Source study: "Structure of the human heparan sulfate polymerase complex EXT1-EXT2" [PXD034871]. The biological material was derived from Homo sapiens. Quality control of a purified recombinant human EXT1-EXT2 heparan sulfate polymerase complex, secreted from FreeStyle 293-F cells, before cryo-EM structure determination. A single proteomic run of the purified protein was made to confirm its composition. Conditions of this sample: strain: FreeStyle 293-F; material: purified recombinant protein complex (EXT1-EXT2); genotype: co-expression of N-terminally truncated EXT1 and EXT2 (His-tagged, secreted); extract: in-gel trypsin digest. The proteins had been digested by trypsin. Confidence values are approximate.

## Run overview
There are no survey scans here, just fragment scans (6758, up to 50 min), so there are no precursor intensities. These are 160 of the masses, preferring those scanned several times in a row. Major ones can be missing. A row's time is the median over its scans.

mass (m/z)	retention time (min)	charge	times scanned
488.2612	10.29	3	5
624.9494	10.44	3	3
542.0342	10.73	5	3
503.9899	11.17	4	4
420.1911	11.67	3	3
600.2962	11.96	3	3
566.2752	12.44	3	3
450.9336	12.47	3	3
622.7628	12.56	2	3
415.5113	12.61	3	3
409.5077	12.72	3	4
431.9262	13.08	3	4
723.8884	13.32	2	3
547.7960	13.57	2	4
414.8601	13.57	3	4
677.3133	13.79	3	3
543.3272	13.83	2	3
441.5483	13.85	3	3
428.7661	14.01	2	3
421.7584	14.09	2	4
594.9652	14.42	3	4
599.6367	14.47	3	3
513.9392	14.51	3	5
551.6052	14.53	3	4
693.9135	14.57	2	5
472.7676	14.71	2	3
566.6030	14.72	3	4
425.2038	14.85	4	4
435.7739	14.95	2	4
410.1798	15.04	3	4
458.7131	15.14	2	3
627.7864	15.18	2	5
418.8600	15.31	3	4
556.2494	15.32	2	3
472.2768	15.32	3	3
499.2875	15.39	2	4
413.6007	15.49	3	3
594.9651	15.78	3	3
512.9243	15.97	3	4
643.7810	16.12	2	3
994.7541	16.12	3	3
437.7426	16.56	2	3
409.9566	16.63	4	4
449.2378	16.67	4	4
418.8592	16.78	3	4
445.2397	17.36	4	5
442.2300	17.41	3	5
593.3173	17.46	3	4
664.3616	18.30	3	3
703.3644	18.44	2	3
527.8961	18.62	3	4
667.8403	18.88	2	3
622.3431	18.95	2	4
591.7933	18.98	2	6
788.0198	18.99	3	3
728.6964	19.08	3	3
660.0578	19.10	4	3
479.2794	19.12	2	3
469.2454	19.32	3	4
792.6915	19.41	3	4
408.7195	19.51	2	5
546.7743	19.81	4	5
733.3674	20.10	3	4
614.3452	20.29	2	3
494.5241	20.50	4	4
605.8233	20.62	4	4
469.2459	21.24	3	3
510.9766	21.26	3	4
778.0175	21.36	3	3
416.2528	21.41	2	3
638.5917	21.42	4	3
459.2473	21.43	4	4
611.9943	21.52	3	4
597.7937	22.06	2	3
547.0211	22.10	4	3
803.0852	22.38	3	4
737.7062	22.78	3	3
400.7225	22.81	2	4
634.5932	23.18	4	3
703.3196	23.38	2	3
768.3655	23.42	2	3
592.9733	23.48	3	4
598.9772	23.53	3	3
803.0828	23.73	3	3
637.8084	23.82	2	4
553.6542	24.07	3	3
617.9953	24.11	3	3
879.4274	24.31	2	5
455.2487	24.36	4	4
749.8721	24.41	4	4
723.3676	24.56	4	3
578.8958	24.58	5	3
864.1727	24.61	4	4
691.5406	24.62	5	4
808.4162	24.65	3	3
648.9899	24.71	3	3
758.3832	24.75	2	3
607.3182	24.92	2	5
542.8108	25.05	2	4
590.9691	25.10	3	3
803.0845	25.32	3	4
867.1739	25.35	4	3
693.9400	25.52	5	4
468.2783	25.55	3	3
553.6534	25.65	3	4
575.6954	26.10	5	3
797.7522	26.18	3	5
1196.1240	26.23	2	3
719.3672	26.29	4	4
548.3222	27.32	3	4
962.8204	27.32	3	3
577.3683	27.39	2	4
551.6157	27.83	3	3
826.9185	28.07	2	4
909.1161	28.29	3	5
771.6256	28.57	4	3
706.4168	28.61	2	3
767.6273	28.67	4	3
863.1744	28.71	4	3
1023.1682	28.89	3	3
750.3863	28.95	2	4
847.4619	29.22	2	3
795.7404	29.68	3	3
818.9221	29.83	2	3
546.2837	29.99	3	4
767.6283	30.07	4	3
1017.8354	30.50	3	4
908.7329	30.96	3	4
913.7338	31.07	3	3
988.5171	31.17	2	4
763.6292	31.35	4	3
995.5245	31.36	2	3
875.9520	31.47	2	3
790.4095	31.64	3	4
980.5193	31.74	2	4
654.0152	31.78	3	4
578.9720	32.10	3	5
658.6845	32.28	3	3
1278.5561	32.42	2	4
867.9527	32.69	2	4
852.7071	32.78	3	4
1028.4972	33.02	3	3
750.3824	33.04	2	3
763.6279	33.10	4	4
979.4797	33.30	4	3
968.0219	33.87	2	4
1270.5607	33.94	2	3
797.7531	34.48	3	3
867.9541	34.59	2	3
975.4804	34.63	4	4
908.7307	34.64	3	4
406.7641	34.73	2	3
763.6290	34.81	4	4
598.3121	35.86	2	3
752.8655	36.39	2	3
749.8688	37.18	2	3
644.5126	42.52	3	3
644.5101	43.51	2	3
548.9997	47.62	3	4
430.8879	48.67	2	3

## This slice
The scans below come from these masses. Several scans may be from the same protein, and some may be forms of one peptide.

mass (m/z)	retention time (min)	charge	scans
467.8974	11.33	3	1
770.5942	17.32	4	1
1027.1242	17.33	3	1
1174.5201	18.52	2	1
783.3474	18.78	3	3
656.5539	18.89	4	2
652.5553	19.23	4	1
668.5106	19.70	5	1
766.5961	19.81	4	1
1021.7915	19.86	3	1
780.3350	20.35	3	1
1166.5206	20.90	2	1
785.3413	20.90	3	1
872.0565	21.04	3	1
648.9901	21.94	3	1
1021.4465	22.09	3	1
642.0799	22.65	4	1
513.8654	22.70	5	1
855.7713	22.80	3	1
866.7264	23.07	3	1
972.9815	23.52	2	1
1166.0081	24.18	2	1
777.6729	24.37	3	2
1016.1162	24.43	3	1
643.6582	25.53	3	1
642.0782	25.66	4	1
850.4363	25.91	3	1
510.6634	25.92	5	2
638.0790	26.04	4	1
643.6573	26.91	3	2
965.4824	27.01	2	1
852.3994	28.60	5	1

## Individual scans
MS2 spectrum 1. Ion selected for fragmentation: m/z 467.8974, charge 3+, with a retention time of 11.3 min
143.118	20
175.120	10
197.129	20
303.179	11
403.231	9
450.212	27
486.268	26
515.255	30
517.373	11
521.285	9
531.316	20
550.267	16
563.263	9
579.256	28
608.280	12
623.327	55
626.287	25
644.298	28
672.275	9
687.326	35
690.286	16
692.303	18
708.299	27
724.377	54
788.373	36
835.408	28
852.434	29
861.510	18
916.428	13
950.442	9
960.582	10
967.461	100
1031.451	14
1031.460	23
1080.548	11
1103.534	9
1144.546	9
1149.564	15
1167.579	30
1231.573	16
Possible identities:
- GLSLDQTHM[Oxidation]VER [confident, 99%]
Protein: Exostosin-2 (EXT2, Q93063)
Labelled peaks:
143.118 → a2
175.120 → y1
403.231 → y3
486.268 → y4-CH4SO
550.267 → y4
623.327 → y5-CH4SO
687.326 → y5
724.377 → y6-CH4SO
788.373 → y6
852.434 → y7-CH4SO
916.428 → y7
967.461 → y8-CH4SO
1031.460 → y8
1080.548 → y9-CH4SO
1144.546 → y9
1167.579 → y10-CH4SO
1231.573 → y10

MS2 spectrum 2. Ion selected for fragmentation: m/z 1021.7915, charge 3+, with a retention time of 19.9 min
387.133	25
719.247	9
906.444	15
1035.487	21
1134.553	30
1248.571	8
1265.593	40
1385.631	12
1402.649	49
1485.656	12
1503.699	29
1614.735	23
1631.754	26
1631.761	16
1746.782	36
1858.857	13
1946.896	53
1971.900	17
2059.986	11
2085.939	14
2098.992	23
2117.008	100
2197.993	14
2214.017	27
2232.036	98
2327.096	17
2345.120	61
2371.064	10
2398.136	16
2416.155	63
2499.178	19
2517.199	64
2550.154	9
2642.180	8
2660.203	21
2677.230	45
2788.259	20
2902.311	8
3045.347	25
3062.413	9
Possible identities:
- C[Carbamidomethyl]PEC[Carbamidomethyl]TAIDGLSLDQTHMVERSEC[Carbamidomethyl]INK [confident, 99%]
Protein: Exostosin-2 (EXT2, Q93063)
Labelled peaks:
387.133 → b3
719.247 → b6
906.444 → y7
1035.487 → y8
1134.553 → y9
1248.571 → y10-NH3
1265.593 → y10
1385.631 → y11-NH3
1402.649 → y11
1503.699 → y12
1614.735 → y13-NH3
1631.761 → y13
1746.782 → y14
1946.896 → y16
2059.986 → y17
2098.992 → y18-H2O
2117.008 → y18
2214.017 → y19-H2O
2232.036 → y19
2327.096 → y20-H2O
2345.120 → y20
2398.136 → y21-H2O
2416.155 → y21
2499.178 → y22-H2O
2517.199 → y22
2660.203 → y23-NH3
2677.230 → y23
2788.259 → y24-H2O

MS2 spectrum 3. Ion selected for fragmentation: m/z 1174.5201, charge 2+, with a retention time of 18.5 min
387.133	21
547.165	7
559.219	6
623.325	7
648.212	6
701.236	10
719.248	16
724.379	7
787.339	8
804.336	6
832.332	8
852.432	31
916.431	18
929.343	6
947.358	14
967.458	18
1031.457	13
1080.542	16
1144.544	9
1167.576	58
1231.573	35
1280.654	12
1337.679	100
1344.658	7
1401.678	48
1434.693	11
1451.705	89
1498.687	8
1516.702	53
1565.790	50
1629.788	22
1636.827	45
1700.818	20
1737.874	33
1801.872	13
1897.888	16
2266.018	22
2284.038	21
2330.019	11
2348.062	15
Compared with scan 1, this peptide measures about 946.36 Da heavier. Shared peaks include that scan's y7, y8, y9 and y10.
Possible identities:
- C[Carbamidomethyl]PEC[Carbamidomethyl]TAIDGLSLDQTHM[Oxidation]VER [confident, 98%]
Protein: Exostosin-2 (EXT2, Q93063)
Labelled peaks:
387.133 → b3
547.165 → b4
559.219 → int PEC[Carbamidomethyl]TA
623.325 → y5-CH4SO
648.212 → b5
701.236 → b6-H2O
719.248 → b6
804.336 → a7
832.332 → b7
852.432 → y7-CH4SO
916.431 → y7
929.343 → b8-H2O
947.358 → b8
967.458 → y8-CH4SO
1031.457 → y8
1080.542 → y9-CH4SO
1144.544 → y9
1167.576 → y10-CH4SO
1231.573 → y10
1280.654 → y11-CH4SO
1337.679 → y12-CH4SO
1344.658 → y11
1401.678 → y12
1498.687 → y13-H2O
1516.702 → y13
1565.790 → y14-CH4SO
1629.788 → y14
1636.827 → y15-CH4SO
1700.818 → y15
1737.874 → y16-CH4SO
1801.872 → y16

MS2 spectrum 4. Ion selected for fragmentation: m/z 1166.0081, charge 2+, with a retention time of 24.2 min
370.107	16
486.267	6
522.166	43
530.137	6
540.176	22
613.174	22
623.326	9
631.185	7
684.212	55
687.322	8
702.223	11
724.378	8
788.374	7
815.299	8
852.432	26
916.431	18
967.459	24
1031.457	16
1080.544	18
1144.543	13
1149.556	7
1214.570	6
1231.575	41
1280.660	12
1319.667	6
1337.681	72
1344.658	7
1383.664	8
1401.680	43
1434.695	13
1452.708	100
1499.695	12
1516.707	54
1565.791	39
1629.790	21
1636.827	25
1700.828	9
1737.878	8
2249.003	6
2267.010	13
Relative to scan 3, this peptide measures about 17.02 Da lighter. Recurring here: scan 3's y8, y9, y10, y11, y12, y13, y14 and y15. Moved by the same mass: scan 3's b3 to 370.107, b4 to 530.137, b5 to 631.185, b6 to 702.223.
Possible identities:
- C[Pyro-carbamidomethyl]PEC[Carbamidomethyl]TAIDGLSLDQTHM[Oxidation]VER [possible, 60%]
- C[Pyro-carbamidomethyl]PEC[Carbamidomethyl]TAIDGLSLDQTH[Oxidation]MVER [unlikely, 10%]
The doubt is over which residue is modified.
Protein: Exostosin-2 (EXT2, Q93063), if the peptide is right
Labelled peaks for the first candidate:
370.107 → b3
486.267 → y4-CH4SO
530.137 → b4
613.174 → b5-H2O
623.326 → y5-CH4SO
631.185 → b5
684.212 → b6-H2O
687.322 → y5
702.223 → b6
724.378 → y6-CH4SO
788.374 → y6
852.432 → y7-CH4SO
916.431 → y7
967.459 → y8-CH4SO
1031.457 → y8
1080.544 → y9-CH4SO
1144.543 → y9
1231.575 → y10
1280.660 → y11-CH4SO
1337.681 → y12-CH4SO
1344.658 → y11
1383.664 → y12-H2O
1401.680 → y12
1452.708 → y13-CH4SO
1516.707 → y13
1565.791 → y14-CH4SO
1629.790 → y14
1636.827 → y15-CH4SO
1700.828 → y15
1737.878 → y16-CH4SO

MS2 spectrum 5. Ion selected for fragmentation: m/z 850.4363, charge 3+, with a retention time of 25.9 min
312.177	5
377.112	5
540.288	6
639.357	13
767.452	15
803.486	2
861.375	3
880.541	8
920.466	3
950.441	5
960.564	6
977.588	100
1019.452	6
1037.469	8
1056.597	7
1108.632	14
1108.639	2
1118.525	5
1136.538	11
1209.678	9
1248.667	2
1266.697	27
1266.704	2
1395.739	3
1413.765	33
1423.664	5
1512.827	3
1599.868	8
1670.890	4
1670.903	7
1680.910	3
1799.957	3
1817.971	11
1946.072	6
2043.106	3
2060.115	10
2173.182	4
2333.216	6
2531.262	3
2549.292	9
Possible identities:
- SEC[Carbamidomethyl]INKFASVFGTMPLKVVEHR [confident, 99%]
Protein: Exostosin-2 (EXT2, Q93063)
Labelled peaks:
312.177 → y2
377.112 → b3
540.288 → y4
639.357 → y5
767.452 → y6
880.541 → y7
950.441 → b8
960.564 → y8-NH3
977.588 → y8
1019.452 → b9-H2O
1037.469 → b9
1108.632 → y9
1118.525 → b10-H2O
1136.538 → b10
1209.678 → y10
1266.697 → y11
1413.765 → y12
1423.664 → b13-H2O
1512.827 → y13
1599.868 → y14
1670.903 → y15
1799.957 → y16-H2O
1817.971 → y16
1946.072 → y17
2060.115 → y18
2173.182 → y19
2333.216 → y20
2549.292 → parent

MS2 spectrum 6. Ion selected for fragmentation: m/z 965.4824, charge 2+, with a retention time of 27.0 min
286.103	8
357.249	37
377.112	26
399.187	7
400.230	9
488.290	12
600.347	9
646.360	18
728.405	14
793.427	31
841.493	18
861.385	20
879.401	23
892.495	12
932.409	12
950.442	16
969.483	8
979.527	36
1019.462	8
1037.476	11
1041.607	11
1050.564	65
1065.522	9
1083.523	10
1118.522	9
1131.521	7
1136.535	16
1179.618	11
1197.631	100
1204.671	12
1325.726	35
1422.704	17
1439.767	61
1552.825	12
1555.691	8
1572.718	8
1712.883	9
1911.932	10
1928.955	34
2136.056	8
Possible identities:
- SEC[Carbamidomethyl]INKFASVFGTMPLK isolated at M+1 [confident, 99%]
Protein: Exostosin-2 (EXT2, Q93063)
Labelled peaks:
357.249 → y3
377.112 → b3
488.290 → y4
646.360 → y6
793.427 → y7
861.385 → b7-H2O
879.401 → b7
892.495 → y8
950.442 → b8
979.527 → y9
1019.462 → b9-H2O
1037.476 → b9
1050.564 → y10
1118.522 → b10-H2O
1136.535 → b10
1179.618 → y11-H2O
1197.631 → y11
1325.726 → y12
1439.767 → y13
1555.691 → b14-NH3
1572.718 → b14
1712.883 → y15
1928.955 → parent

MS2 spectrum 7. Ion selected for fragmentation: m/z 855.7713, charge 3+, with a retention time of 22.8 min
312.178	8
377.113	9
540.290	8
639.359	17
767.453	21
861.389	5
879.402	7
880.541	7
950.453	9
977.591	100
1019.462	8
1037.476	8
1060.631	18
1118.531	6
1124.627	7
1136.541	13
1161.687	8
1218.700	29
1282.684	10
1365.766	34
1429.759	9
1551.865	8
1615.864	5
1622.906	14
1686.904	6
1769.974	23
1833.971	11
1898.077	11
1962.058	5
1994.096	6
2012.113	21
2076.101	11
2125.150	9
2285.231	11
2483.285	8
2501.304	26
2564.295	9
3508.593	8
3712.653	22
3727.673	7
Against scan 5, the neutral mass is about 16.01 Da heavier. Recurring here: scan 5's b9, b10, y2, y4, y5, y6, y7 and y8. Moved by the same mass: that scan's y9 to 1124.627, y11 to 1282.684, y12 to 1429.759, y14 to 1615.864, y15 to 1686.904.
Possible identities:
- SEC[Carbamidomethyl]INKFASVFGTM[Oxidation]PLKVVEHR [confident, 99%]
Protein: Exostosin-2 (EXT2, Q93063)
Labelled peaks:
312.178 → y2
377.113 → b3
540.290 → y4
639.359 → y5
767.453 → y6
861.389 → b7-H2O
879.402 → b7
880.541 → y7
977.591 → y8
1019.462 → b9-H2O
1037.476 → b9
1060.631 → y9-CH4SO
1118.531 → b10-H2O
1124.627 → y9
1136.541 → b10
1218.700 → y11-CH4SO
1282.684 → y11
1365.766 → y12-CH4SO
1429.759 → y12
1551.865 → y14-CH4SO
1615.864 → y14
1622.906 → y15-CH4SO
1686.904 → y15
1769.974 → y16-CH4SO
1833.971 → y16
1898.077 → y17-CH4SO
1962.058 → y17
2012.113 → y18-CH4SO
2076.101 → y18
2285.231 → y20-CH4SO

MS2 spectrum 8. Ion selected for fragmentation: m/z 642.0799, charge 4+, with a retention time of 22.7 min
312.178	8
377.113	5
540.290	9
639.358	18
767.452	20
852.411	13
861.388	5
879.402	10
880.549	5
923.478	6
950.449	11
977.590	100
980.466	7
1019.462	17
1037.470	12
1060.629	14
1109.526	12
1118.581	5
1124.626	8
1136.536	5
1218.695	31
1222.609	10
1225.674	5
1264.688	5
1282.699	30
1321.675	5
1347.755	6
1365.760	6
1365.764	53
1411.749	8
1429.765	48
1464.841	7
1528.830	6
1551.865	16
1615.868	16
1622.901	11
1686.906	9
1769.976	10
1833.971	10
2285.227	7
The same neutral mass as scan 7, in a different charge state and at about the same time. Shared peaks include that scan's y6, y8, y9, y11, y12, y14, y15 and y16.
Possible identities:
- SEC[Carbamidomethyl]INKFASVFGTM[Oxidation]PLKVVEHR [confident, 99%]
Protein: Exostosin-2 (EXT2, Q93063)
Labelled peaks:
312.178 → y2
377.113 → b3
540.290 → y4
639.358 → y5
767.452 → y6
861.388 → b7-H2O
879.402 → b7
950.449 → b8
977.590 → y8
1019.462 → b9-H2O
1037.470 → b9
1060.629 → y9-CH4SO
1124.626 → y9
1136.536 → b10
1218.695 → y11-CH4SO
1225.674 → y10
1264.688 → y11-H2O
1282.699 → y11
1365.764 → y12-CH4SO
1411.749 → y12-H2O
1429.765 → y12
1464.841 → y13-CH4SO
1528.830 → y13
1551.865 → y14-CH4SO
1615.868 → y14
1622.901 → y15-CH4SO
1686.906 → y15
1769.976 → y16-CH4SO
1833.971 → y16
2285.227 → y20-CH4SO

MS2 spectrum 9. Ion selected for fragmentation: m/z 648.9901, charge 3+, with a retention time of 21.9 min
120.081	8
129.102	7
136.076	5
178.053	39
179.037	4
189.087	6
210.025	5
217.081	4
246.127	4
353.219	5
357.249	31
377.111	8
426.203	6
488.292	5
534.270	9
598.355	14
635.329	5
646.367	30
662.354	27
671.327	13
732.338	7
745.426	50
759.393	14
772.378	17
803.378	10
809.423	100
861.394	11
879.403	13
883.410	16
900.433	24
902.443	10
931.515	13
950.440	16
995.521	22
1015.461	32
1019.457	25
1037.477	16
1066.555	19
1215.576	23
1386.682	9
Compared with scan 8, this peptide measures about 620.34 Da lighter. Shared peaks include scan 8's b3, b7, b8 and b9. Shifted by that mass: scan 8's y8 to 357.249 (y3 here), y11 to 662.354 (y6 here), y12 to 809.423 (y7 here), y14 to 995.521 (y9 here), y15 to 1066.555 (y10 here).
Possible identities:
- SEC[Carbamidomethyl]INKFASVFGTM[Oxidation]PLK [confident, 99%]
Protein: Exostosin-2 (EXT2, Q93063)
Labelled peaks:
120.081 → imm(F)
129.102 → y1-H2O
189.087 → a2
217.081 → b2
357.249 → y3
377.111 → b3
598.355 → y6-CH4SO
662.354 → y6
732.338 → b6
745.426 → y7-CH4SO
809.423 → y7
861.394 → b7-H2O
879.403 → b7
950.440 → b8
995.521 → y9
1019.457 → b9-H2O
1037.477 → b9
1066.555 → y10

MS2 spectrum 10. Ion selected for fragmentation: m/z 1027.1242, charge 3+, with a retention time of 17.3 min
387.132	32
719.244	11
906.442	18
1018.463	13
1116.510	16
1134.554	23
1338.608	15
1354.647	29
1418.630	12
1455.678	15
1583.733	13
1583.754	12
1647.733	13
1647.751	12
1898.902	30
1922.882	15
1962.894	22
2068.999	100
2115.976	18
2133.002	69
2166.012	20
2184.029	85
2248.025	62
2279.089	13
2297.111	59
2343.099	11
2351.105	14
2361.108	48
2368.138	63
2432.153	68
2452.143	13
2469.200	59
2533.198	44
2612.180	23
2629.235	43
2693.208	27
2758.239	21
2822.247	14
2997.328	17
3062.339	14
Against scan 2, this peptide measures about 16.00 Da heavier. Shared peaks include that scan's b3, b6, y7 and y9. Shifted by that mass: that scan's y13 to 1647.751, y16 to 1962.894, y18 to 2133.002, y19 to 2248.025, y20 to 2361.108.
Possible identities:
- C[Carbamidomethyl]PEC[Carbamidomethyl]TAIDGLSLDQTHM[Oxidation]VERSEC[Carbamidomethyl]INK [probable, 90%]
Protein: Exostosin-2 (EXT2, Q93063)
Labelled peaks:
387.132 → b3
719.244 → b6
906.442 → y7
1018.463 → y8-NH3
1134.554 → y9
1338.608 → y23-NH3^2
1354.647 → y11-CH4SO
1583.754 → y13-CH4SO
1647.751 → y13
1898.902 → y16-CH4SO
1962.894 → y16
2068.999 → y18-CH4SO
2115.976 → y18-NH3
2133.002 → y18
2184.029 → y19-CH4SO
2248.025 → y19
2297.111 → y20-CH4SO
2343.099 → y20-H2O
2361.108 → y20
2368.138 → y21-CH4SO
2432.153 → y21
2469.200 → y22-CH4SO
2533.198 → y22
2629.235 → y23-CH4SO
2693.208 → y23
2822.247 → y24

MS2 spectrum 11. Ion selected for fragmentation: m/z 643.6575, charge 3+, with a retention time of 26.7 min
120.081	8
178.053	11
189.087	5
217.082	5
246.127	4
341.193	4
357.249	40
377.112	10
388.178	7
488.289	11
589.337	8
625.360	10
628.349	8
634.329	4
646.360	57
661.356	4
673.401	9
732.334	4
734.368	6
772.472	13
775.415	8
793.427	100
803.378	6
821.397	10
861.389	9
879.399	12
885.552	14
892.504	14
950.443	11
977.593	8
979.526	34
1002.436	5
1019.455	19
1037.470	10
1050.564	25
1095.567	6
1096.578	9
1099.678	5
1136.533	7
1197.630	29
Relative to scan 9, the neutral mass is about 16.00 Da lighter. The peaks in common include that scan's b2, b3, b6, b7, b8, b9 and y3. Moved by the same mass: that scan's y6 to 646.360, y7 to 793.427, y9 to 979.526, y10 to 1050.564.
Possible identities:
- SEC[Carbamidomethyl]INKFASVFGTMPLK [confident, 99%]
Protein: Exostosin-2 (EXT2, Q93063)
Labelled peaks:
120.081 → imm(F)
189.087 → a2
217.082 → b2
357.249 → y3
377.112 → b3
488.289 → y4
589.337 → y5
628.349 → y6-H2O
646.360 → y6
732.334 → b6
775.415 → y7-H2O
793.427 → y7
861.389 → b7-H2O
879.399 → b7
950.443 → b8
979.526 → y9
1019.455 → b9-H2O
1037.470 → b9
1050.564 → y10
1136.533 → b10
1197.630 → y11

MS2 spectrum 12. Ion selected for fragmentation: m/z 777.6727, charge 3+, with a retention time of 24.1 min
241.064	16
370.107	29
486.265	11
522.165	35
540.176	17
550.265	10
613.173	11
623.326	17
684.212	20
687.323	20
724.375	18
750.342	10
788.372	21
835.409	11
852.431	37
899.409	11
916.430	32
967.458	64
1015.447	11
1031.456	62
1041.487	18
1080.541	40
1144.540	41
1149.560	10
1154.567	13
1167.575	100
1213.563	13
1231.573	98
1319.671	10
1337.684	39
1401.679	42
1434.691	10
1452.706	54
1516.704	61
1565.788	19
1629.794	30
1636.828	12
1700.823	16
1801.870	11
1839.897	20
Compared with scan 3, this peptide measures about 17.03 Da lighter. Shared peaks include that scan's y8, y9, y10, y12, y13, y14, y15 and y16. Shifted by that mass: that scan's b3 to 370.107.
Possible identities:
- C[Pyro-carbamidomethyl]PEC[Carbamidomethyl]TAIDGLSLDQTHM[Oxidation]VER [likely, 70%]
Protein: Exostosin-2 (EXT2, Q93063), if the peptide is right
Labelled peaks:
241.064 → b2
370.107 → b3
486.265 → y4-CH4SO
550.265 → y4
613.173 → b5-H2O
623.326 → y5-CH4SO
684.212 → b6-H2O
687.323 → y5
724.375 → y6-CH4SO
750.342 → y13-NH3^2
788.372 → y6
852.431 → y7-CH4SO
899.409 → y7-NH3
916.430 → y7
967.458 → y8-CH4SO
1031.456 → y8
1080.541 → y9-CH4SO
1144.540 → y9
1167.575 → y10-CH4SO
1213.563 → y10-H2O
1231.573 → y10
1337.684 → y12-CH4SO
1401.679 → y12
1452.706 → y13-CH4SO
1516.704 → y13
1565.788 → y14-CH4SO
1629.794 → y14
1636.828 → y15-CH4SO
1700.823 → y15
1801.870 → y16

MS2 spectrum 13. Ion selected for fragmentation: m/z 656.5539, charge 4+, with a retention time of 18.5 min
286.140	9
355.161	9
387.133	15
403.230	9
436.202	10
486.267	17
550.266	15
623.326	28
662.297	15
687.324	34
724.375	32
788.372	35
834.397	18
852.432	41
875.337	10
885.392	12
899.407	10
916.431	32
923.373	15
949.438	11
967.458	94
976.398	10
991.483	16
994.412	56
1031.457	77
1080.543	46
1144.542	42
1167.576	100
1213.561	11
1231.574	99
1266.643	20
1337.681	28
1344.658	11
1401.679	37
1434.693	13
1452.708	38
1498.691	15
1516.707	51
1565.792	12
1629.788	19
Relative to scan 3, the neutral mass is about 275.16 Da heavier. Shared peaks include that scan's y7, y8, y9, y10, y11, y12, y13 and y14. Shifted by that mass: that scan's b3 to 662.297 (b5 here), b5 to 923.373 (b7 here), b6 to 994.412 (b8 here).
Possible identities:
- FKC[Carbamidomethyl]PEC[Carbamidomethyl]TAIDGLSLDQTHM[Oxidation]VER [confident, 99%]
Protein: Exostosin-2 (EXT2, Q93063)
Labelled peaks:
286.140 → int IDG
387.133 → int C[Carbamidomethyl]PE
403.230 → y3
436.202 → b3
486.267 → y4-CH4SO
550.266 → y4
623.326 → y5-CH4SO
662.297 → b5
687.324 → y5
724.375 → y6-CH4SO
788.372 → y6
852.432 → y7-CH4SO
899.407 → y7-NH3
916.431 → y7
923.373 → b7
967.458 → y8-CH4SO
976.398 → b8-H2O
994.412 → b8
1031.457 → y8
1080.543 → y9-CH4SO
1144.542 → y9
1167.576 → y10-CH4SO
1213.561 → y10-H2O
1231.574 → y10
1337.681 → y12-CH4SO
1344.658 → y11
1401.679 → y12
1452.708 → y13-CH4SO
1498.691 → y13-H2O
1516.707 → y13
1565.792 → y14-CH4SO
1629.788 → y14

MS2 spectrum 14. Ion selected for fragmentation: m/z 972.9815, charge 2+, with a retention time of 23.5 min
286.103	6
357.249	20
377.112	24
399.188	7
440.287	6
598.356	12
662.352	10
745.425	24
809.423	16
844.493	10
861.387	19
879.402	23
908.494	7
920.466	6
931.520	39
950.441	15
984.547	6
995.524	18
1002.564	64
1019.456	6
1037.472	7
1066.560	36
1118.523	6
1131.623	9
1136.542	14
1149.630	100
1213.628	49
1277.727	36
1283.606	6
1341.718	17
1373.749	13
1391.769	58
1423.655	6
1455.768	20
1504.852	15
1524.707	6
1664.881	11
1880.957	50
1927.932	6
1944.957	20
Same neutral mass as scan 9, at another charge, but 2 min later. Shared peaks include that scan's b7, b8, b9, y3, y6, y7, y9 and y10.
Possible identities:
- SEC[Carbamidomethyl]INKFASVFGTM[Oxidation]PLK [confident, 99%]
Protein: Exostosin-2 (EXT2, Q93063)
Labelled peaks:
357.249 → y3
377.112 → b3
440.287 → y4-CH4SO
598.356 → y6-CH4SO
662.352 → y6
745.425 → y7-CH4SO
809.423 → y7
844.493 → y8-CH4SO
861.387 → b7-H2O
879.402 → b7
908.494 → y8
920.466 → y16-H2O^2
931.520 → y9-CH4SO
950.441 → b8
995.524 → y9
1002.564 → y10-CH4SO
1019.456 → b9-H2O
1037.472 → b9
1066.560 → y10
1118.523 → b10-H2O
1136.542 → b10
1149.630 → y11-CH4SO
1213.628 → y11
1277.727 → y12-CH4SO
1283.606 → b11
1341.718 → y12
1391.769 → y13-CH4SO
1423.655 → b13-H2O
1455.768 → y13
1504.852 → y14-CH4SO
1524.707 → b14-CH4SO
1664.881 → y15-CH4SO
1944.957 → parent

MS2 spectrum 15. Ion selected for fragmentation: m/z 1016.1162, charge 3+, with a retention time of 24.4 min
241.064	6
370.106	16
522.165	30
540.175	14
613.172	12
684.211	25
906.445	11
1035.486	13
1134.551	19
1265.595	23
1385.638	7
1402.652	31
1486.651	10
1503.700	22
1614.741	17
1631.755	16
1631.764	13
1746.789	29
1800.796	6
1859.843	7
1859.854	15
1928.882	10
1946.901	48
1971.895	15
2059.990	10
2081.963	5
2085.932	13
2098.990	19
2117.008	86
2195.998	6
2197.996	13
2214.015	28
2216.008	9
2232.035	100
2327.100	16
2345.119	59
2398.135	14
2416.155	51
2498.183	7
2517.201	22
Against scan 2, this peptide measures about 17.03 Da lighter. Recurring here: scan 2's y14, y16, y17, y18, y19, y20, y21 and y22. Shifted by that mass: scan 2's b3 to 370.106.
Possible identities:
- C[Pyro-carbamidomethyl]PEC[Carbamidomethyl]TAIDGLSLDQTHMVERSEC[Carbamidomethyl]INK [likely, 75%]
Protein: Exostosin-2 (EXT2, Q93063), if the peptide is right
Labelled peaks:
241.064 → b2
370.106 → b3
613.172 → b5-H2O
684.211 → b6-H2O
906.445 → y7
1035.486 → y8
1134.551 → y9
1265.595 → y10
1385.638 → y11-NH3
1402.652 → y11
1503.700 → y12
1614.741 → y13-NH3
1631.764 → y13
1746.789 → y14
1859.854 → y15
1928.882 → y16-H2O
1946.901 → y16
2059.990 → y17
2098.990 → y18-H2O
2117.008 → y18
2214.015 → y19-H2O
2232.035 → y19
2327.100 → y20-H2O
2345.119 → y20
2398.135 → y21-H2O
2416.155 → y21
2517.201 → y22

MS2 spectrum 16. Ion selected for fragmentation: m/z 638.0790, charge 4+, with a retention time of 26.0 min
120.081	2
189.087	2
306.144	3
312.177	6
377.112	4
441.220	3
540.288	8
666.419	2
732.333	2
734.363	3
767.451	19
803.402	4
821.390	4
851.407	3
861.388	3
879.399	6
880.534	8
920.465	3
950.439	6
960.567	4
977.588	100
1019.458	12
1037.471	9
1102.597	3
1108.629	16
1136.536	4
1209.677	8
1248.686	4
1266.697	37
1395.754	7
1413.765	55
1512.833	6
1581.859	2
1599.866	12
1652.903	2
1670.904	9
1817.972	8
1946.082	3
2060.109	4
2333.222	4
The same neutral mass as scan 5, at another charge and at about the same time. Recurring here: scan 5's y12, y13, y14, y15, y16, y17, y18 and y20.
Possible identities:
- SEC[Carbamidomethyl]INKFASVFGTMPLKVVEHR [confident, 99%]
Protein: Exostosin-2 (EXT2, Q93063)
Labelled peaks:
120.081 → imm(F)
189.087 → a2
306.144 → int FAS
312.177 → y2
377.112 → b3
441.220 → y3
540.288 → y4
666.419 → int PLKVVE
732.333 → b6
767.451 → y6
851.407 → a7
861.388 → b7-H2O
879.399 → b7
880.534 → y7
950.439 → b8
960.567 → y8-NH3
977.588 → y8
1019.458 → b9-H2O
1037.471 → b9
1108.629 → y9
1136.536 → b10
1209.677 → y10
1248.686 → y11-H2O
1266.697 → y11
1395.754 → y12-H2O
1413.765 → y12
1512.833 → y13
1581.859 → y14-H2O
1599.866 → y14
1652.903 → y15-H2O
1670.904 → y15
1817.972 → y16
1946.082 → y17
2060.109 → y18
2333.222 → y20

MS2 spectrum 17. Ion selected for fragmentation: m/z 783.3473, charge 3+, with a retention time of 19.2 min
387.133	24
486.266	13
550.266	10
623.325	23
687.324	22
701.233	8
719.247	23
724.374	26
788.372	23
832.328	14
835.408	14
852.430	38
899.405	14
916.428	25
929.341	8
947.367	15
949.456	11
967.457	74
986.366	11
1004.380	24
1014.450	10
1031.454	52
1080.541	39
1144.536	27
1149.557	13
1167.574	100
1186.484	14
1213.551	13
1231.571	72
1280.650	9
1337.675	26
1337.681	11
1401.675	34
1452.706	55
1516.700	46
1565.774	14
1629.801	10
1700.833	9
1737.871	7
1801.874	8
Same neutral mass as scan 3, in a different charge state. Shared peaks include that scan's y8, y9, y10, y12, y13, y14, y15 and y16.
Possible identities:
- C[Carbamidomethyl]PEC[Carbamidomethyl]TAIDGLSLDQTHM[Oxidation]VER [confident, 98%]
Protein: Exostosin-2 (EXT2, Q93063)
Labelled peaks:
387.133 → b3
486.266 → y4-CH4SO
550.266 → y4
623.325 → y5-CH4SO
687.324 → y5
701.233 → b6-H2O
719.247 → b6
724.374 → y6-CH4SO
788.372 → y6
832.328 → b7
852.430 → y7-CH4SO
899.405 → y7-NH3
916.428 → y7
929.341 → b8-H2O
947.367 → b8
967.457 → y8-CH4SO
986.366 → b9-H2O
1004.380 → b9
1031.454 → y8
1080.541 → y9-CH4SO
1144.536 → y9
1167.574 → y10-CH4SO
1186.484 → b11-H2O
1213.551 → y10-H2O
1231.571 → y10
1280.650 → y11-CH4SO
1337.681 → y12-CH4SO
1401.675 → y12
1452.706 → y13-CH4SO
1516.700 → y13
1629.801 → y14
1700.833 → y15
1737.871 → y16-CH4SO
1801.874 → y16

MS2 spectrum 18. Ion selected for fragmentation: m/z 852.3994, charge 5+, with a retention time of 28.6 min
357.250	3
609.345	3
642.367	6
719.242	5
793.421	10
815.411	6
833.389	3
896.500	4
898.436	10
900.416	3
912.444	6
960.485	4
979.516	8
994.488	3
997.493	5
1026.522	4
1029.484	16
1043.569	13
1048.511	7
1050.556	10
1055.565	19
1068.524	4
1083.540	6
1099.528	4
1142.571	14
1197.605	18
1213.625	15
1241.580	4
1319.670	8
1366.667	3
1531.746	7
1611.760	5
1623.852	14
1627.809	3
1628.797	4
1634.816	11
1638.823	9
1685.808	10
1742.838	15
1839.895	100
Possible identities:
- C[Carbamidomethyl]PEC[Carbamidomethyl]TAIDGLSLDQTHM[Oxidation]VERSEC[Carbamidomethyl]INKFASVFGTMPLK [unlikely, 30%]
- C[Carbamidomethyl]PEC[Carbamidomethyl]TAIDGLSLDQTH[Oxidation]MVERSEC[Carbamidomethyl]INKFASVFGTMPLK [unlikely, 5%]
The doubt is over which residue is modified.
Protein: Exostosin-2 (EXT2, Q93063), if the peptide is right
Labelled peaks for the first candidate:
357.250 → y3
719.242 → b6
793.421 → y7
912.444 → y16-H2O^2
979.516 → y9
1050.556 → y10
1197.605 → y11
1366.667 → y36^3
1627.809 → y28^2

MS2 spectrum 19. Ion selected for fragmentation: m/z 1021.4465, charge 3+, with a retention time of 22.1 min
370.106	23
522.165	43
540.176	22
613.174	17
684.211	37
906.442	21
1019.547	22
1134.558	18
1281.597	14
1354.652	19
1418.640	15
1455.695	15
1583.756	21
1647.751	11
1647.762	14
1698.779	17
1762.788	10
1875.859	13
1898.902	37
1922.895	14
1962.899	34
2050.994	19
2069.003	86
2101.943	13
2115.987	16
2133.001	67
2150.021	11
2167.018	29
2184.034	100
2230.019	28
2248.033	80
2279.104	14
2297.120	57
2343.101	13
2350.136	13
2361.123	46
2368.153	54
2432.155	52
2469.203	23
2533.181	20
Relative to scan 10, this peptide measures about 17.03 Da lighter. Recurring here: that scan's y9, y13, y16, y18, y19, y20, y21 and y22. Shifted by that mass: scan 10's b3 to 370.106.
Possible identities:
- C[Pyro-carbamidomethyl]PEC[Carbamidomethyl]TAIDGLSLDQTHM[Oxidation]VERSEC[Carbamidomethyl]INK [likely, 70%]
Protein: Exostosin-2 (EXT2, Q93063), if the peptide is right
Labelled peaks:
370.106 → b3
613.174 → b5-H2O
684.211 → b6-H2O
906.442 → y7
1134.558 → y9
1281.597 → y10
1354.652 → y11-CH4SO
1418.640 → y11
1455.695 → y12-CH4SO
1583.756 → y13-CH4SO
1647.762 → y13
1698.779 → y14-CH4SO
1762.788 → y14
1875.859 → y15
1898.902 → y16-CH4SO
1962.899 → y16
2069.003 → y18-CH4SO
2115.987 → y18-NH3
2133.001 → y18
2184.034 → y19-CH4SO
2230.019 → y19-H2O
2248.033 → y19
2297.120 → y20-CH4SO
2343.101 → y20-H2O
2361.123 → y20
2368.153 → y21-CH4SO
2432.155 → y21
2469.203 → y22-CH4SO
2533.181 → y22

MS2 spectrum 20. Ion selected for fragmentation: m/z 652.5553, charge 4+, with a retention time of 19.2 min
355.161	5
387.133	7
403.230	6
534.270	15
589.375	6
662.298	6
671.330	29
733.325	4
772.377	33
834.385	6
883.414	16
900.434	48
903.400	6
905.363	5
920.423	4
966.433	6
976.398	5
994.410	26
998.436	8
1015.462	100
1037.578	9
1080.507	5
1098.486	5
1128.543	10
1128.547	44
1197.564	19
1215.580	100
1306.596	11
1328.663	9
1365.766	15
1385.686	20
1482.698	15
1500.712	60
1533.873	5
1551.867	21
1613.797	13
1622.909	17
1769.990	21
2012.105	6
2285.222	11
Against scan 13, the neutral mass is about 15.99 Da lighter. Shared peaks include scan 13's b5, b8 and y3. Shifted by that mass: that scan's y4 to 534.270, y5 to 671.330, y6 to 772.377, y7 to 900.434, y8 to 1015.462.
Possible identities:
- FKC[Carbamidomethyl]PEC[Carbamidomethyl]TAIDGLSLDQTHMVER [confident, 99%]
Protein: Exostosin-2 (EXT2, Q93063)
Labelled peaks:
387.133 → int C[Carbamidomethyl]PE
403.230 → y3
534.270 → y4
662.298 → b5
671.330 → y5
772.377 → y6
883.414 → y7-NH3
900.434 → y7
905.363 → b7-H2O
976.398 → b8-H2O
994.410 → b8
998.436 → y8-NH3
1015.462 → y8
1128.547 → y9
1197.564 → y10-H2O
1215.580 → y10
1328.663 → y11
1385.686 → y12
1482.698 → y13-H2O
1500.712 → y13
1613.797 → y14

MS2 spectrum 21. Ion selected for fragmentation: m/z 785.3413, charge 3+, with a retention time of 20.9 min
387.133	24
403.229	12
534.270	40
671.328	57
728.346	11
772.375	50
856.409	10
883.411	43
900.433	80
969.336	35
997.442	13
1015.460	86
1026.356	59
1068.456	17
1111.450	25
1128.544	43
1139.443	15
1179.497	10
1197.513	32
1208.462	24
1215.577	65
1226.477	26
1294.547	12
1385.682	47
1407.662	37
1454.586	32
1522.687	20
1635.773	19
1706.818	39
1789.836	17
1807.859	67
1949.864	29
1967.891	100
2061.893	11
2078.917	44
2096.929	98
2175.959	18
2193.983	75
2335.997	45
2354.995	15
Against scan 3, the neutral mass is about 5.98 Da heavier. Recurring here: scan 3's b3. Shifted by that mass: that scan's y13 to 1522.687, y14 to 1635.773, y15 to 1706.818, y16 to 1807.859.
Possible identities:
- C[Carbamidomethyl]PEC[Carbamidomethyl]TAIDGLSLDQTHMVER plus a sodium ion in place of a proton (+21.982 Da), site not determined [probable, 90%]
Protein: Exostosin-2 (EXT2, Q93063)
Labelled peaks:
387.133 → b3
403.229 → y3
534.270 → y4
671.328 → y5
772.375 → y6
883.411 → y7-NH3
900.433 → y7
969.336 → b8
997.442 → y8-H2O
1015.460 → y8
1026.356 → b9
1111.450 → a10
1128.544 → y9
1139.443 → b10
1208.462 → b11-H2O
1215.577 → y10
1226.477 → b11
1385.682 → y12
1454.586 → b13
1522.687 → y13
1635.773 → y14
1706.818 → y15
1789.836 → y16-H2O
1807.859 → y16
1949.864 → y17-H2O
1967.891 → y17
2078.917 → y18-H2O
2096.929 → y18
2175.959 → y19-H2O
2193.983 → y19

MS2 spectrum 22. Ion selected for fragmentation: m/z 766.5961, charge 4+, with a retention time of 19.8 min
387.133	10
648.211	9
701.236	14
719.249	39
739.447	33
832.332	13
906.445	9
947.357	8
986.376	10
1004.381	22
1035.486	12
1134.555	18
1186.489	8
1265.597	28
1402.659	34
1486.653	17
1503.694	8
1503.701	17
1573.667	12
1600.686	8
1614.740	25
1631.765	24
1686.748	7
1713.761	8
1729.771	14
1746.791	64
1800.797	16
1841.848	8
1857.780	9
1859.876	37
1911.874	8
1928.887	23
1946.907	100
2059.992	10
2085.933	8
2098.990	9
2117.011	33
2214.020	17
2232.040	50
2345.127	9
Same neutral mass as scan 2, at another charge and at about the same time. Recurring here: scan 2's y12, y13, y14, y16, y17, y18, y19 and y20.
Possible identities:
- C[Carbamidomethyl]PEC[Carbamidomethyl]TAIDGLSLDQTHMVERSEC[Carbamidomethyl]INK [probable, 95%]
Protein: Exostosin-2 (EXT2, Q93063)
Labelled peaks:
387.133 → b3
648.211 → b5
701.236 → b6-H2O
719.249 → b6
832.332 → b7
906.445 → y7
947.357 → b8
986.376 → b9-H2O
1004.381 → b9
1035.486 → y8
1134.555 → y9
1186.489 → b11-H2O
1265.597 → y10
1402.659 → y11
1503.701 → y12
1614.740 → y13-NH3
1631.765 → y13
1729.771 → y14-NH3
1746.791 → y14
1841.848 → y15-H2O
1859.876 → y15
1928.887 → y16-H2O
1946.907 → y16
2059.992 → y17
2098.990 → y18-H2O
2117.011 → y18
2214.020 → y19-H2O
2232.040 → y19
2345.127 → y20

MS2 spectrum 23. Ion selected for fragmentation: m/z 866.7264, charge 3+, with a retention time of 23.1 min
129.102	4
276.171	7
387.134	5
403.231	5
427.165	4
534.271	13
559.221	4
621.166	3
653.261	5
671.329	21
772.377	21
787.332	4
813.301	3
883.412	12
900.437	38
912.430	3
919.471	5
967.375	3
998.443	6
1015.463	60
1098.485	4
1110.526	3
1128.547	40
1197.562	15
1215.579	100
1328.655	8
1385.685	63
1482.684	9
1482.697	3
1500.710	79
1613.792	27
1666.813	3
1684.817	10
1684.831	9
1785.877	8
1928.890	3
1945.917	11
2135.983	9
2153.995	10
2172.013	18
Relative to scan 20, the neutral mass is about 9.03 Da lighter. Shared peaks include scan 20's y7, y8, y9, y10, y11, y12, y13 and y14. Moved by the same mass: that scan's b5 to 653.261.
Possible identities:
- FKC[Trioxidation]PEC[Carbamidomethyl]TAIDGLSLDQTHMVER [probable, 85%]
Protein: Exostosin-2 (EXT2, Q93063)
Labelled peaks:
276.171 → b2
387.134 → int PEC[Carbamidomethyl]
403.231 → y3
427.165 → b3
534.271 → y4
559.221 → int PEC[Carbamidomethyl]TA
653.261 → b5
671.329 → y5
772.377 → y6
883.412 → y7-NH3
900.437 → y7
998.443 → y8-NH3
1015.463 → y8
1110.526 → y9-H2O
1128.547 → y9
1197.562 → y10-H2O
1215.579 → y10
1328.655 → y11
1385.685 → y12
1482.697 → y13-H2O
1500.710 → y13
1613.792 → y14
1666.813 → y15-H2O
1684.831 → y15
1785.877 → y16
1928.890 → y17-NH3
1945.917 → y17
2153.995 → y19-H2O
2172.013 → y19

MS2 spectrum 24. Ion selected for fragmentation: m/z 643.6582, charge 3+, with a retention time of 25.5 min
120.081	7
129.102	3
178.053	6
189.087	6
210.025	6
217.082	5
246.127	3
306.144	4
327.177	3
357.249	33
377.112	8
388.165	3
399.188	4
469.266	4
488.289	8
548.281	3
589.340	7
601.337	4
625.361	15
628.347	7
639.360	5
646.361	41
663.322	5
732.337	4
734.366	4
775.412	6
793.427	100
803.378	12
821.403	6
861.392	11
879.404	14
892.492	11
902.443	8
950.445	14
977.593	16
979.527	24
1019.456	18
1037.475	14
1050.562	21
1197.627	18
Same precursor as scan 11. The peaks in common include that scan's y3, y4, y5, y6, y7, y9, y10 and y11.
Possible identities:
- SEC[Carbamidomethyl]INKFASVFGTMPLK [confident, 99%]
Protein: Exostosin-2 (EXT2, Q93063)
Labelled peaks:
120.081 → imm(F)
129.102 → y1-H2O
189.087 → a2
217.082 → b2
306.144 → int FAS
357.249 → y3
377.112 → b3
388.165 → int C[Carbamidomethyl]IN
488.289 → y4
589.340 → y5
628.347 → y6-H2O
646.361 → y6
732.337 → b6
775.412 → y7-H2O
793.427 → y7
861.392 → b7-H2O
879.404 → b7
892.492 → y8
950.445 → b8
979.527 → y9
1019.456 → b9-H2O
1037.475 → b9
1050.562 → y10
1197.627 → y11

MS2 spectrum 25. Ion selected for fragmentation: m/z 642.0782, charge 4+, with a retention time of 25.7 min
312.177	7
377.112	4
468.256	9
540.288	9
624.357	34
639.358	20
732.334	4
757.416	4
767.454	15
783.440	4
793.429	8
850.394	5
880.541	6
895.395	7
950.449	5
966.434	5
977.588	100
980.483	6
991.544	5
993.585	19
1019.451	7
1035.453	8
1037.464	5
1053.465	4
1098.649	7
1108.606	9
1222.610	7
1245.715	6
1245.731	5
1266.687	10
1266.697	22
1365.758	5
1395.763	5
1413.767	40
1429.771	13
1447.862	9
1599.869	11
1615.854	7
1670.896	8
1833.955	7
The same precursor as scan 8, but 3 min later. The peaks in common include scan 8's y2, y4, y5, y6, y8, y12, y14 and y16.
Possible identities:
- SEC[Carbamidomethyl]INKFASVFGTM[Oxidation]PLKVVEHR [confident, 99%]
Protein: Exostosin-2 (EXT2, Q93063)
Labelled peaks:
312.177 → y2
377.112 → b3
540.288 → y4
639.358 → y5
732.334 → b6
767.454 → y6
880.541 → y7
950.449 → b8
977.588 → y8
1019.451 → b9-H2O
1037.464 → b9
1365.758 → y12-CH4SO
1429.771 → y12
1615.854 → y14
1833.955 → y16

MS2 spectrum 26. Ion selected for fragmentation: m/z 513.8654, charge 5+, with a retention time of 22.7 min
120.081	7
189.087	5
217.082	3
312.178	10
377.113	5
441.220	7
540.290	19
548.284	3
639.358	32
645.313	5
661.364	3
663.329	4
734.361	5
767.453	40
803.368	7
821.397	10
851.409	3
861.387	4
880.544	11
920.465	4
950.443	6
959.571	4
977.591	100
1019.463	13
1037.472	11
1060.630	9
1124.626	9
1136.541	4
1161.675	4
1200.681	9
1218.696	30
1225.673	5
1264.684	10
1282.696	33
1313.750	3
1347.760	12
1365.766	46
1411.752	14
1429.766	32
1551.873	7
The same neutral mass as scan 8, at another charge and at about the same time. The peaks in common include that scan's y4, y5, y6, y8, y9, y10, y11 and y12.
Possible identities:
- SEC[Carbamidomethyl]INKFASVFGTM[Oxidation]PLKVVEHR [confident, 99%]
Protein: Exostosin-2 (EXT2, Q93063)
Labelled peaks:
120.081 → imm(F)
189.087 → a2
217.082 → b2
312.178 → y2
377.113 → b3
441.220 → y3
540.290 → y4
639.358 → y5
767.453 → y6
861.387 → b7-H2O
880.544 → y7
950.443 → b8
959.571 → y8-H2O
977.591 → y8
1019.463 → b9-H2O
1037.472 → b9
1060.630 → y9-CH4SO
1124.626 → y9
1136.541 → b10
1161.675 → y10-CH4SO
1218.696 → y11-CH4SO
1225.673 → y10
1264.684 → y11-H2O
1282.696 → y11
1365.766 → y12-CH4SO
1411.752 → y12-H2O
1429.766 → y12
1551.873 → y14-CH4SO

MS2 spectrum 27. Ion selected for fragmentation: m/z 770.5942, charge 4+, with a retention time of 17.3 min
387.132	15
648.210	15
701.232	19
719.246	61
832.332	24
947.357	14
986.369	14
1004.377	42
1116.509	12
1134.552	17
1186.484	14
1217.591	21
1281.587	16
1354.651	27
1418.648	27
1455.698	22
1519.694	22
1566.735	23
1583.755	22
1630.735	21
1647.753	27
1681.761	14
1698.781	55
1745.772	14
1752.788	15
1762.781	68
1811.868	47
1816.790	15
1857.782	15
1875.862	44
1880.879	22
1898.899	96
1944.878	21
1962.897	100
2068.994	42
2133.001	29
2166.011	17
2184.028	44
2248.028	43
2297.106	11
Same neutral mass as scan 10, at another charge and at about the same time. Recurring here: that scan's b3, b6, y9, y13, y16, y18 and y19.
Possible identities:
- C[Carbamidomethyl]PEC[Carbamidomethyl]TAIDGLSLDQTHM[Oxidation]VERSEC[Carbamidomethyl]INK [confident, 98%]
Protein: Exostosin-2 (EXT2, Q93063)
Labelled peaks:
387.132 → b3
648.210 → b5
701.232 → b6-H2O
719.246 → b6
832.332 → b7
947.357 → b8
986.369 → b9-H2O
1004.377 → b9
1134.552 → y9
1186.484 → b11-H2O
1217.591 → y10-CH4SO
1281.587 → y10
1354.651 → y11-CH4SO
1418.648 → y11
1455.698 → y12-CH4SO
1519.694 → y12
1583.755 → y13-CH4SO
1630.735 → y13-NH3
1647.753 → y13
1698.781 → y14-CH4SO
1762.781 → y14
1811.868 → y15-CH4SO
1875.862 → y15
1898.899 → y16-CH4SO
1944.878 → y16-H2O
1962.897 → y16
2068.994 → y18-CH4SO
2133.001 → y18
2184.028 → y19-CH4SO
2248.028 → y19
2297.106 → y20-CH4SO

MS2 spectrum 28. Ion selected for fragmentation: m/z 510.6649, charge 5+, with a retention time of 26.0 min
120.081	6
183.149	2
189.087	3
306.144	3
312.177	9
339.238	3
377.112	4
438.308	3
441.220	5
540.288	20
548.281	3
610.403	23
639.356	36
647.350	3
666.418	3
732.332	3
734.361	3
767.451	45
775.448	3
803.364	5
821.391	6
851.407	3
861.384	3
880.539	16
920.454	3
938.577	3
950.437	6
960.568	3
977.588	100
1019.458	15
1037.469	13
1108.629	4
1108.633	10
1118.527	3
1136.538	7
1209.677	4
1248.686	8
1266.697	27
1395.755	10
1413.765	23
Same neutral mass as scan 5, at another charge and at about the same time. Shared peaks include scan 5's y5, y6, y7, y8, y9, y10, y11 and y12.
Possible identities:
- SEC[Carbamidomethyl]INKFASVFGTMPLKVVEHR [confident, 99%]
Protein: Exostosin-2 (EXT2, Q93063)
Labelled peaks:
120.081 → imm(F)
189.087 → a2
306.144 → int FAS
312.177 → y2
339.238 → int PLK
377.112 → b3
438.308 → int PLKV
441.220 → y3
540.288 → y4
639.356 → y5
666.418 → int PLKVVE
732.332 → b6
767.451 → y6
861.384 → b7-H2O
880.539 → y7
950.437 → b8
960.568 → y8-NH3
977.588 → y8
1019.458 → b9-H2O
1037.469 → b9
1108.629 → y9
1118.527 → b10-H2O
1136.538 → b10
1209.677 → y10
1248.686 → y11-H2O
1266.697 → y11
1395.755 → y12-H2O
1413.765 → y12

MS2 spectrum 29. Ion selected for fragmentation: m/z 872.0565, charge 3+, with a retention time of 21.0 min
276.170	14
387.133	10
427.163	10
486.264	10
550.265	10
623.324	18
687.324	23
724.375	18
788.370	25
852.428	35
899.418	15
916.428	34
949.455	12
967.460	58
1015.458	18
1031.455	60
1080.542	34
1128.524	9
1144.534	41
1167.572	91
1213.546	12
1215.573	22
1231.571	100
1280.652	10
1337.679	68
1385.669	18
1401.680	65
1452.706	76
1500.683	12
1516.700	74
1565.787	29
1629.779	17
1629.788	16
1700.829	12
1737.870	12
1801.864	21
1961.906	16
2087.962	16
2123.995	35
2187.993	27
Compared with scan 13, the neutral mass is about 9.04 Da lighter. Recurring here: that scan's y6, y7, y8, y9, y10, y12, y13 and y14. Moved by the same mass: scan 13's b3 to 427.163.
Possible identities:
- FKC[Trioxidation]PEC[Carbamidomethyl]TAIDGLSLDQTHM[Oxidation]VER [probable, 85%]
Protein: Exostosin-2 (EXT2, Q93063)
Labelled peaks:
276.170 → b2
387.133 → int PEC[Carbamidomethyl]
427.163 → b3
486.264 → y4-CH4SO
550.265 → y4
623.324 → y5-CH4SO
687.324 → y5
724.375 → y6-CH4SO
788.370 → y6
852.428 → y7-CH4SO
916.428 → y7
967.460 → y8-CH4SO
1031.455 → y8
1080.542 → y9-CH4SO
1144.534 → y9
1167.572 → y10-CH4SO
1231.571 → y10
1280.652 → y11-CH4SO
1337.679 → y12-CH4SO
1401.680 → y12
1452.706 → y13-CH4SO
1516.700 → y13
1565.787 → y14-CH4SO
1629.788 → y14
1700.829 → y15
1737.870 → y16-CH4SO
1801.864 → y16
1961.906 → y17
2123.995 → y19-CH4SO
2187.993 → y19

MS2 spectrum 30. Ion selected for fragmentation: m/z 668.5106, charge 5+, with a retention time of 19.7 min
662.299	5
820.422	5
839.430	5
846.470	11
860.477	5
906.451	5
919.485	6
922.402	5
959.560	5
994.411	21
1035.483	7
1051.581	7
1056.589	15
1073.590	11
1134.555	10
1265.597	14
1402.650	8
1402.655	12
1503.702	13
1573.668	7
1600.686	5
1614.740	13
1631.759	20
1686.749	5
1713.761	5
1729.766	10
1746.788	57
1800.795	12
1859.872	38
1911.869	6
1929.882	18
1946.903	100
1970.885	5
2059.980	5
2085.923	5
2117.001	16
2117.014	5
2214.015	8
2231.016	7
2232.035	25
Compared with scan 22, this peptide measures about 275.16 Da heavier. Recurring here: that scan's y12, y13, y14, y15, y16, y17, y18 and y19. Moved by the same mass: scan 22's b3 to 662.299 (b5 here), b6 to 994.411 (b8 here).
Possible identities:
- FKC[Carbamidomethyl]PEC[Carbamidomethyl]TAIDGLSLDQTHMVERSEC[Carbamidomethyl]INK [confident, 99%]
Protein: Exostosin-2 (EXT2, Q93063)
Labelled peaks:
662.299 → b5
906.451 → y7
994.411 → b8
1035.483 → y8
1134.555 → y9
1265.597 → y10
1402.655 → y11
1503.702 → y12
1614.740 → y13-NH3
1631.759 → y13
1729.766 → y14-NH3
1746.788 → y14
1859.872 → y15
1929.882 → y16-NH3
1946.903 → y16
2059.980 → y17
2117.014 → y18
2214.015 → y19-H2O
2232.035 → y19

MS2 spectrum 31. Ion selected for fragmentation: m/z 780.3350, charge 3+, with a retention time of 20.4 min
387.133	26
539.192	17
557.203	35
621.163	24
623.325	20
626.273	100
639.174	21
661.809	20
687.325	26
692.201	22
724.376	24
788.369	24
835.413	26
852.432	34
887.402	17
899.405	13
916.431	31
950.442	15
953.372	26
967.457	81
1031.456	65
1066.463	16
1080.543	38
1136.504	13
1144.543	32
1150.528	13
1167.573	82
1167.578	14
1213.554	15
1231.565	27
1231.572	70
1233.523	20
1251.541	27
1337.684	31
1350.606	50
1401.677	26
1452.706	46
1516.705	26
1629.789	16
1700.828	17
Against scan 17, this peptide measures about 9.04 Da lighter. Recurring here: scan 17's y7, y8, y9, y10, y12, y13, y14 and y15.
Possible identities:
- C[Carbamidomethyl]PEC[Trioxidation]TAIDGLSLDQTHM[Oxidation]VER [likely, 75%]
- C[Carbamidomethyl]PEC[Trioxidation]TAIDGLSLDQTH[Oxidation]MVER [unlikely, 15%]
The doubt is over which residue is modified.
Protein: Exostosin-2 (EXT2, Q93063)
Labelled peaks for the first candidate:
387.133 → b3
621.163 → b5-H2O
623.325 → y5-CH4SO
639.174 → b5
687.325 → y5
692.201 → b6-H2O
724.376 → y6-CH4SO
788.369 → y6
852.432 → y7-CH4SO
899.405 → y7-NH3
916.431 → y7
967.457 → y8-CH4SO
1031.456 → y8
1080.543 → y9-CH4SO
1144.543 → y9
1167.573 → y10-CH4SO
1213.554 → y10-H2O
1231.572 → y10
1337.684 → y12-CH4SO
1401.677 → y12
1452.706 → y13-CH4SO
1516.705 → y13
1629.789 → y14
1700.828 → y15

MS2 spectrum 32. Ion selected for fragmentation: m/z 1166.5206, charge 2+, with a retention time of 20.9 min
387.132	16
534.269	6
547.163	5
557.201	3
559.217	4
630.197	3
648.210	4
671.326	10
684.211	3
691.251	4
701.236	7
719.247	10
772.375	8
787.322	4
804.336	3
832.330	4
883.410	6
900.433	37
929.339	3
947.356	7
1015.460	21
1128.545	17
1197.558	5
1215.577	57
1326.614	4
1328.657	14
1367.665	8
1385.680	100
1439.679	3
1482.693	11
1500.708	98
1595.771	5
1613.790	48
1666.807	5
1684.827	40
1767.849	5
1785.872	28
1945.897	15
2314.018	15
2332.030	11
Against scan 17, this peptide measures about 15.99 Da lighter. The peaks in common include that scan's b3, b6, b7 and b8. Moved by the same mass: scan 17's y4 to 534.269, y5 to 671.326, y6 to 772.375, y7 to 900.433, y8 to 1015.460.
Possible identities:
- C[Carbamidomethyl]PEC[Carbamidomethyl]TAIDGLSLDQTHMVER [confident, 99%]
Protein: Exostosin-2 (EXT2, Q93063)
Labelled peaks:
387.132 → b3
534.269 → y4
547.163 → b4
559.217 → int PEC[Carbamidomethyl]TA
630.197 → b5-H2O
648.210 → b5
671.326 → y5
691.251 → a6
701.236 → b6-H2O
719.247 → b6
772.375 → y6
804.336 → a7
832.330 → b7
883.410 → y7-NH3
900.433 → y7
929.339 → b8-H2O
947.356 → b8
1015.460 → y8
1128.545 → y9
1197.558 → y10-H2O
1215.577 → y10
1328.657 → y11
1367.665 → y12-H2O
1385.680 → y12
1482.693 → y13-H2O
1500.708 → y13
1595.771 → y14-H2O
1613.790 → y14
1666.807 → y15-H2O
1684.827 → y15
1767.849 → y16-H2O
1785.872 → y16
1945.897 → y17
2332.030 → parent

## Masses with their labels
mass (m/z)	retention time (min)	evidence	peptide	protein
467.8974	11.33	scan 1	GLSLDQTHM[Oxidation]VER	EXT2
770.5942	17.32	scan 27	C[Carbamidomethyl]PEC[Carbamidomethyl]TAIDGLSLDQTHM[Oxidation]VERSEC[Carbamidomethyl]INK	EXT2
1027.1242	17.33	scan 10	C[Carbamidomethyl]PEC[Carbamidomethyl]TAIDGLSLDQTHM[Oxidation]VERSEC[Carbamidomethyl]INK	EXT2
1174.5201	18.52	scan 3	C[Carbamidomethyl]PEC[Carbamidomethyl]TAIDGLSLDQTHM[Oxidation]VER	EXT2
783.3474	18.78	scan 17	C[Carbamidomethyl]PEC[Carbamidomethyl]TAIDGLSLDQTHM[Oxidation]VER	EXT2
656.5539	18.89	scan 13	FKC[Carbamidomethyl]PEC[Carbamidomethyl]TAIDGLSLDQTHM[Oxidation]VER	EXT2
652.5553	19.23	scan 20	FKC[Carbamidomethyl]PEC[Carbamidomethyl]TAIDGLSLDQTHMVER	EXT2
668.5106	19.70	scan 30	FKC[Carbamidomethyl]PEC[Carbamidomethyl]TAIDGLSLDQTHMVERSEC[Carbamidomethyl]INK	EXT2
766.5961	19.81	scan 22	C[Carbamidomethyl]PEC[Carbamidomethyl]TAIDGLSLDQTHMVERSEC[Carbamidomethyl]INK	EXT2
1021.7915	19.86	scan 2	C[Carbamidomethyl]PEC[Carbamidomethyl]TAIDGLSLDQTHMVERSEC[Carbamidomethyl]INK	EXT2
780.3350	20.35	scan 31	C[Carbamidomethyl]PEC[Trioxidation]TAIDGLSLDQTHM[Oxidation]VER (site uncertain)	EXT2
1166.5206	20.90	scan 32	C[Carbamidomethyl]PEC[Carbamidomethyl]TAIDGLSLDQTHMVER	EXT2
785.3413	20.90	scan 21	C[Carbamidomethyl]PEC[Carbamidomethyl]TAIDGLSLDQTHMVER and a sodium ion in place of a proton (+21.982 Da), position not fixed by the fragments	EXT2
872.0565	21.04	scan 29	FKC[Trioxidation]PEC[Carbamidomethyl]TAIDGLSLDQTHM[Oxidation]VER	EXT2
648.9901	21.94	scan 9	SEC[Carbamidomethyl]INKFASVFGTM[Oxidation]PLK	EXT2
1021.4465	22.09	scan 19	C[Pyro-carbamidomethyl]PEC[Carbamidomethyl]TAIDGLSLDQTHM[Oxidation]VERSEC[Carbamidomethyl]INK (uncertain)	EXT2, if the peptide is right
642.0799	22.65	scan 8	SEC[Carbamidomethyl]INKFASVFGTM[Oxidation]PLKVVEHR	EXT2
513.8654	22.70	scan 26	SEC[Carbamidomethyl]INKFASVFGTM[Oxidation]PLKVVEHR	EXT2
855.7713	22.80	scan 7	SEC[Carbamidomethyl]INKFASVFGTM[Oxidation]PLKVVEHR	EXT2
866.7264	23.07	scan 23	FKC[Trioxidation]PEC[Carbamidomethyl]TAIDGLSLDQTHMVER	EXT2
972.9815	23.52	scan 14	SEC[Carbamidomethyl]INKFASVFGTM[Oxidation]PLK	EXT2
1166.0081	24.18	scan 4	C[Pyro-carbamidomethyl]PEC[Carbamidomethyl]TAIDGLSLDQTHM[Oxidation]VER (uncertain)	EXT2, if the peptide is right
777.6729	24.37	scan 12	C[Pyro-carbamidomethyl]PEC[Carbamidomethyl]TAIDGLSLDQTHM[Oxidation]VER (uncertain)	EXT2, if the peptide is right
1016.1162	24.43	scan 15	C[Pyro-carbamidomethyl]PEC[Carbamidomethyl]TAIDGLSLDQTHMVERSEC[Carbamidomethyl]INK (uncertain)	EXT2, if the peptide is right
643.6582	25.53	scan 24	SEC[Carbamidomethyl]INKFASVFGTMPLK	EXT2
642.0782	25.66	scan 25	SEC[Carbamidomethyl]INKFASVFGTM[Oxidation]PLKVVEHR	EXT2
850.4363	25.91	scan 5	SEC[Carbamidomethyl]INKFASVFGTMPLKVVEHR	EXT2
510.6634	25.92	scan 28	SEC[Carbamidomethyl]INKFASVFGTMPLKVVEHR	EXT2
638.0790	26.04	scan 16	SEC[Carbamidomethyl]INKFASVFGTMPLKVVEHR	EXT2
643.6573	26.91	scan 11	SEC[Carbamidomethyl]INKFASVFGTMPLK	EXT2
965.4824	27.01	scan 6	SEC[Carbamidomethyl]INKFASVFGTMPLK isolated at M+1	EXT2
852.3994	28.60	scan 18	C[Carbamidomethyl]PEC[Carbamidomethyl]TAIDGLSLDQTHM[Oxidation]VERSEC[Carbamidomethyl]INKFASVFGTMPLK (only a guess)	EXT2, if the peptide is right

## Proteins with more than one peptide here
- Scans 1, 2, 3, 5, 6, 7, 8, 9, 10, 11, 13, 14, 16, 17, 20, 21, 22, 23, 24, 25, 26, 27, 28, 29, 30, 31 and 32: 7 peptides of Exostosin-2 (EXT2, Q93063). These scans cover residues 652-695 of its 718 residues. Scans 4, 12, 15, 18 and 19 may belong here too.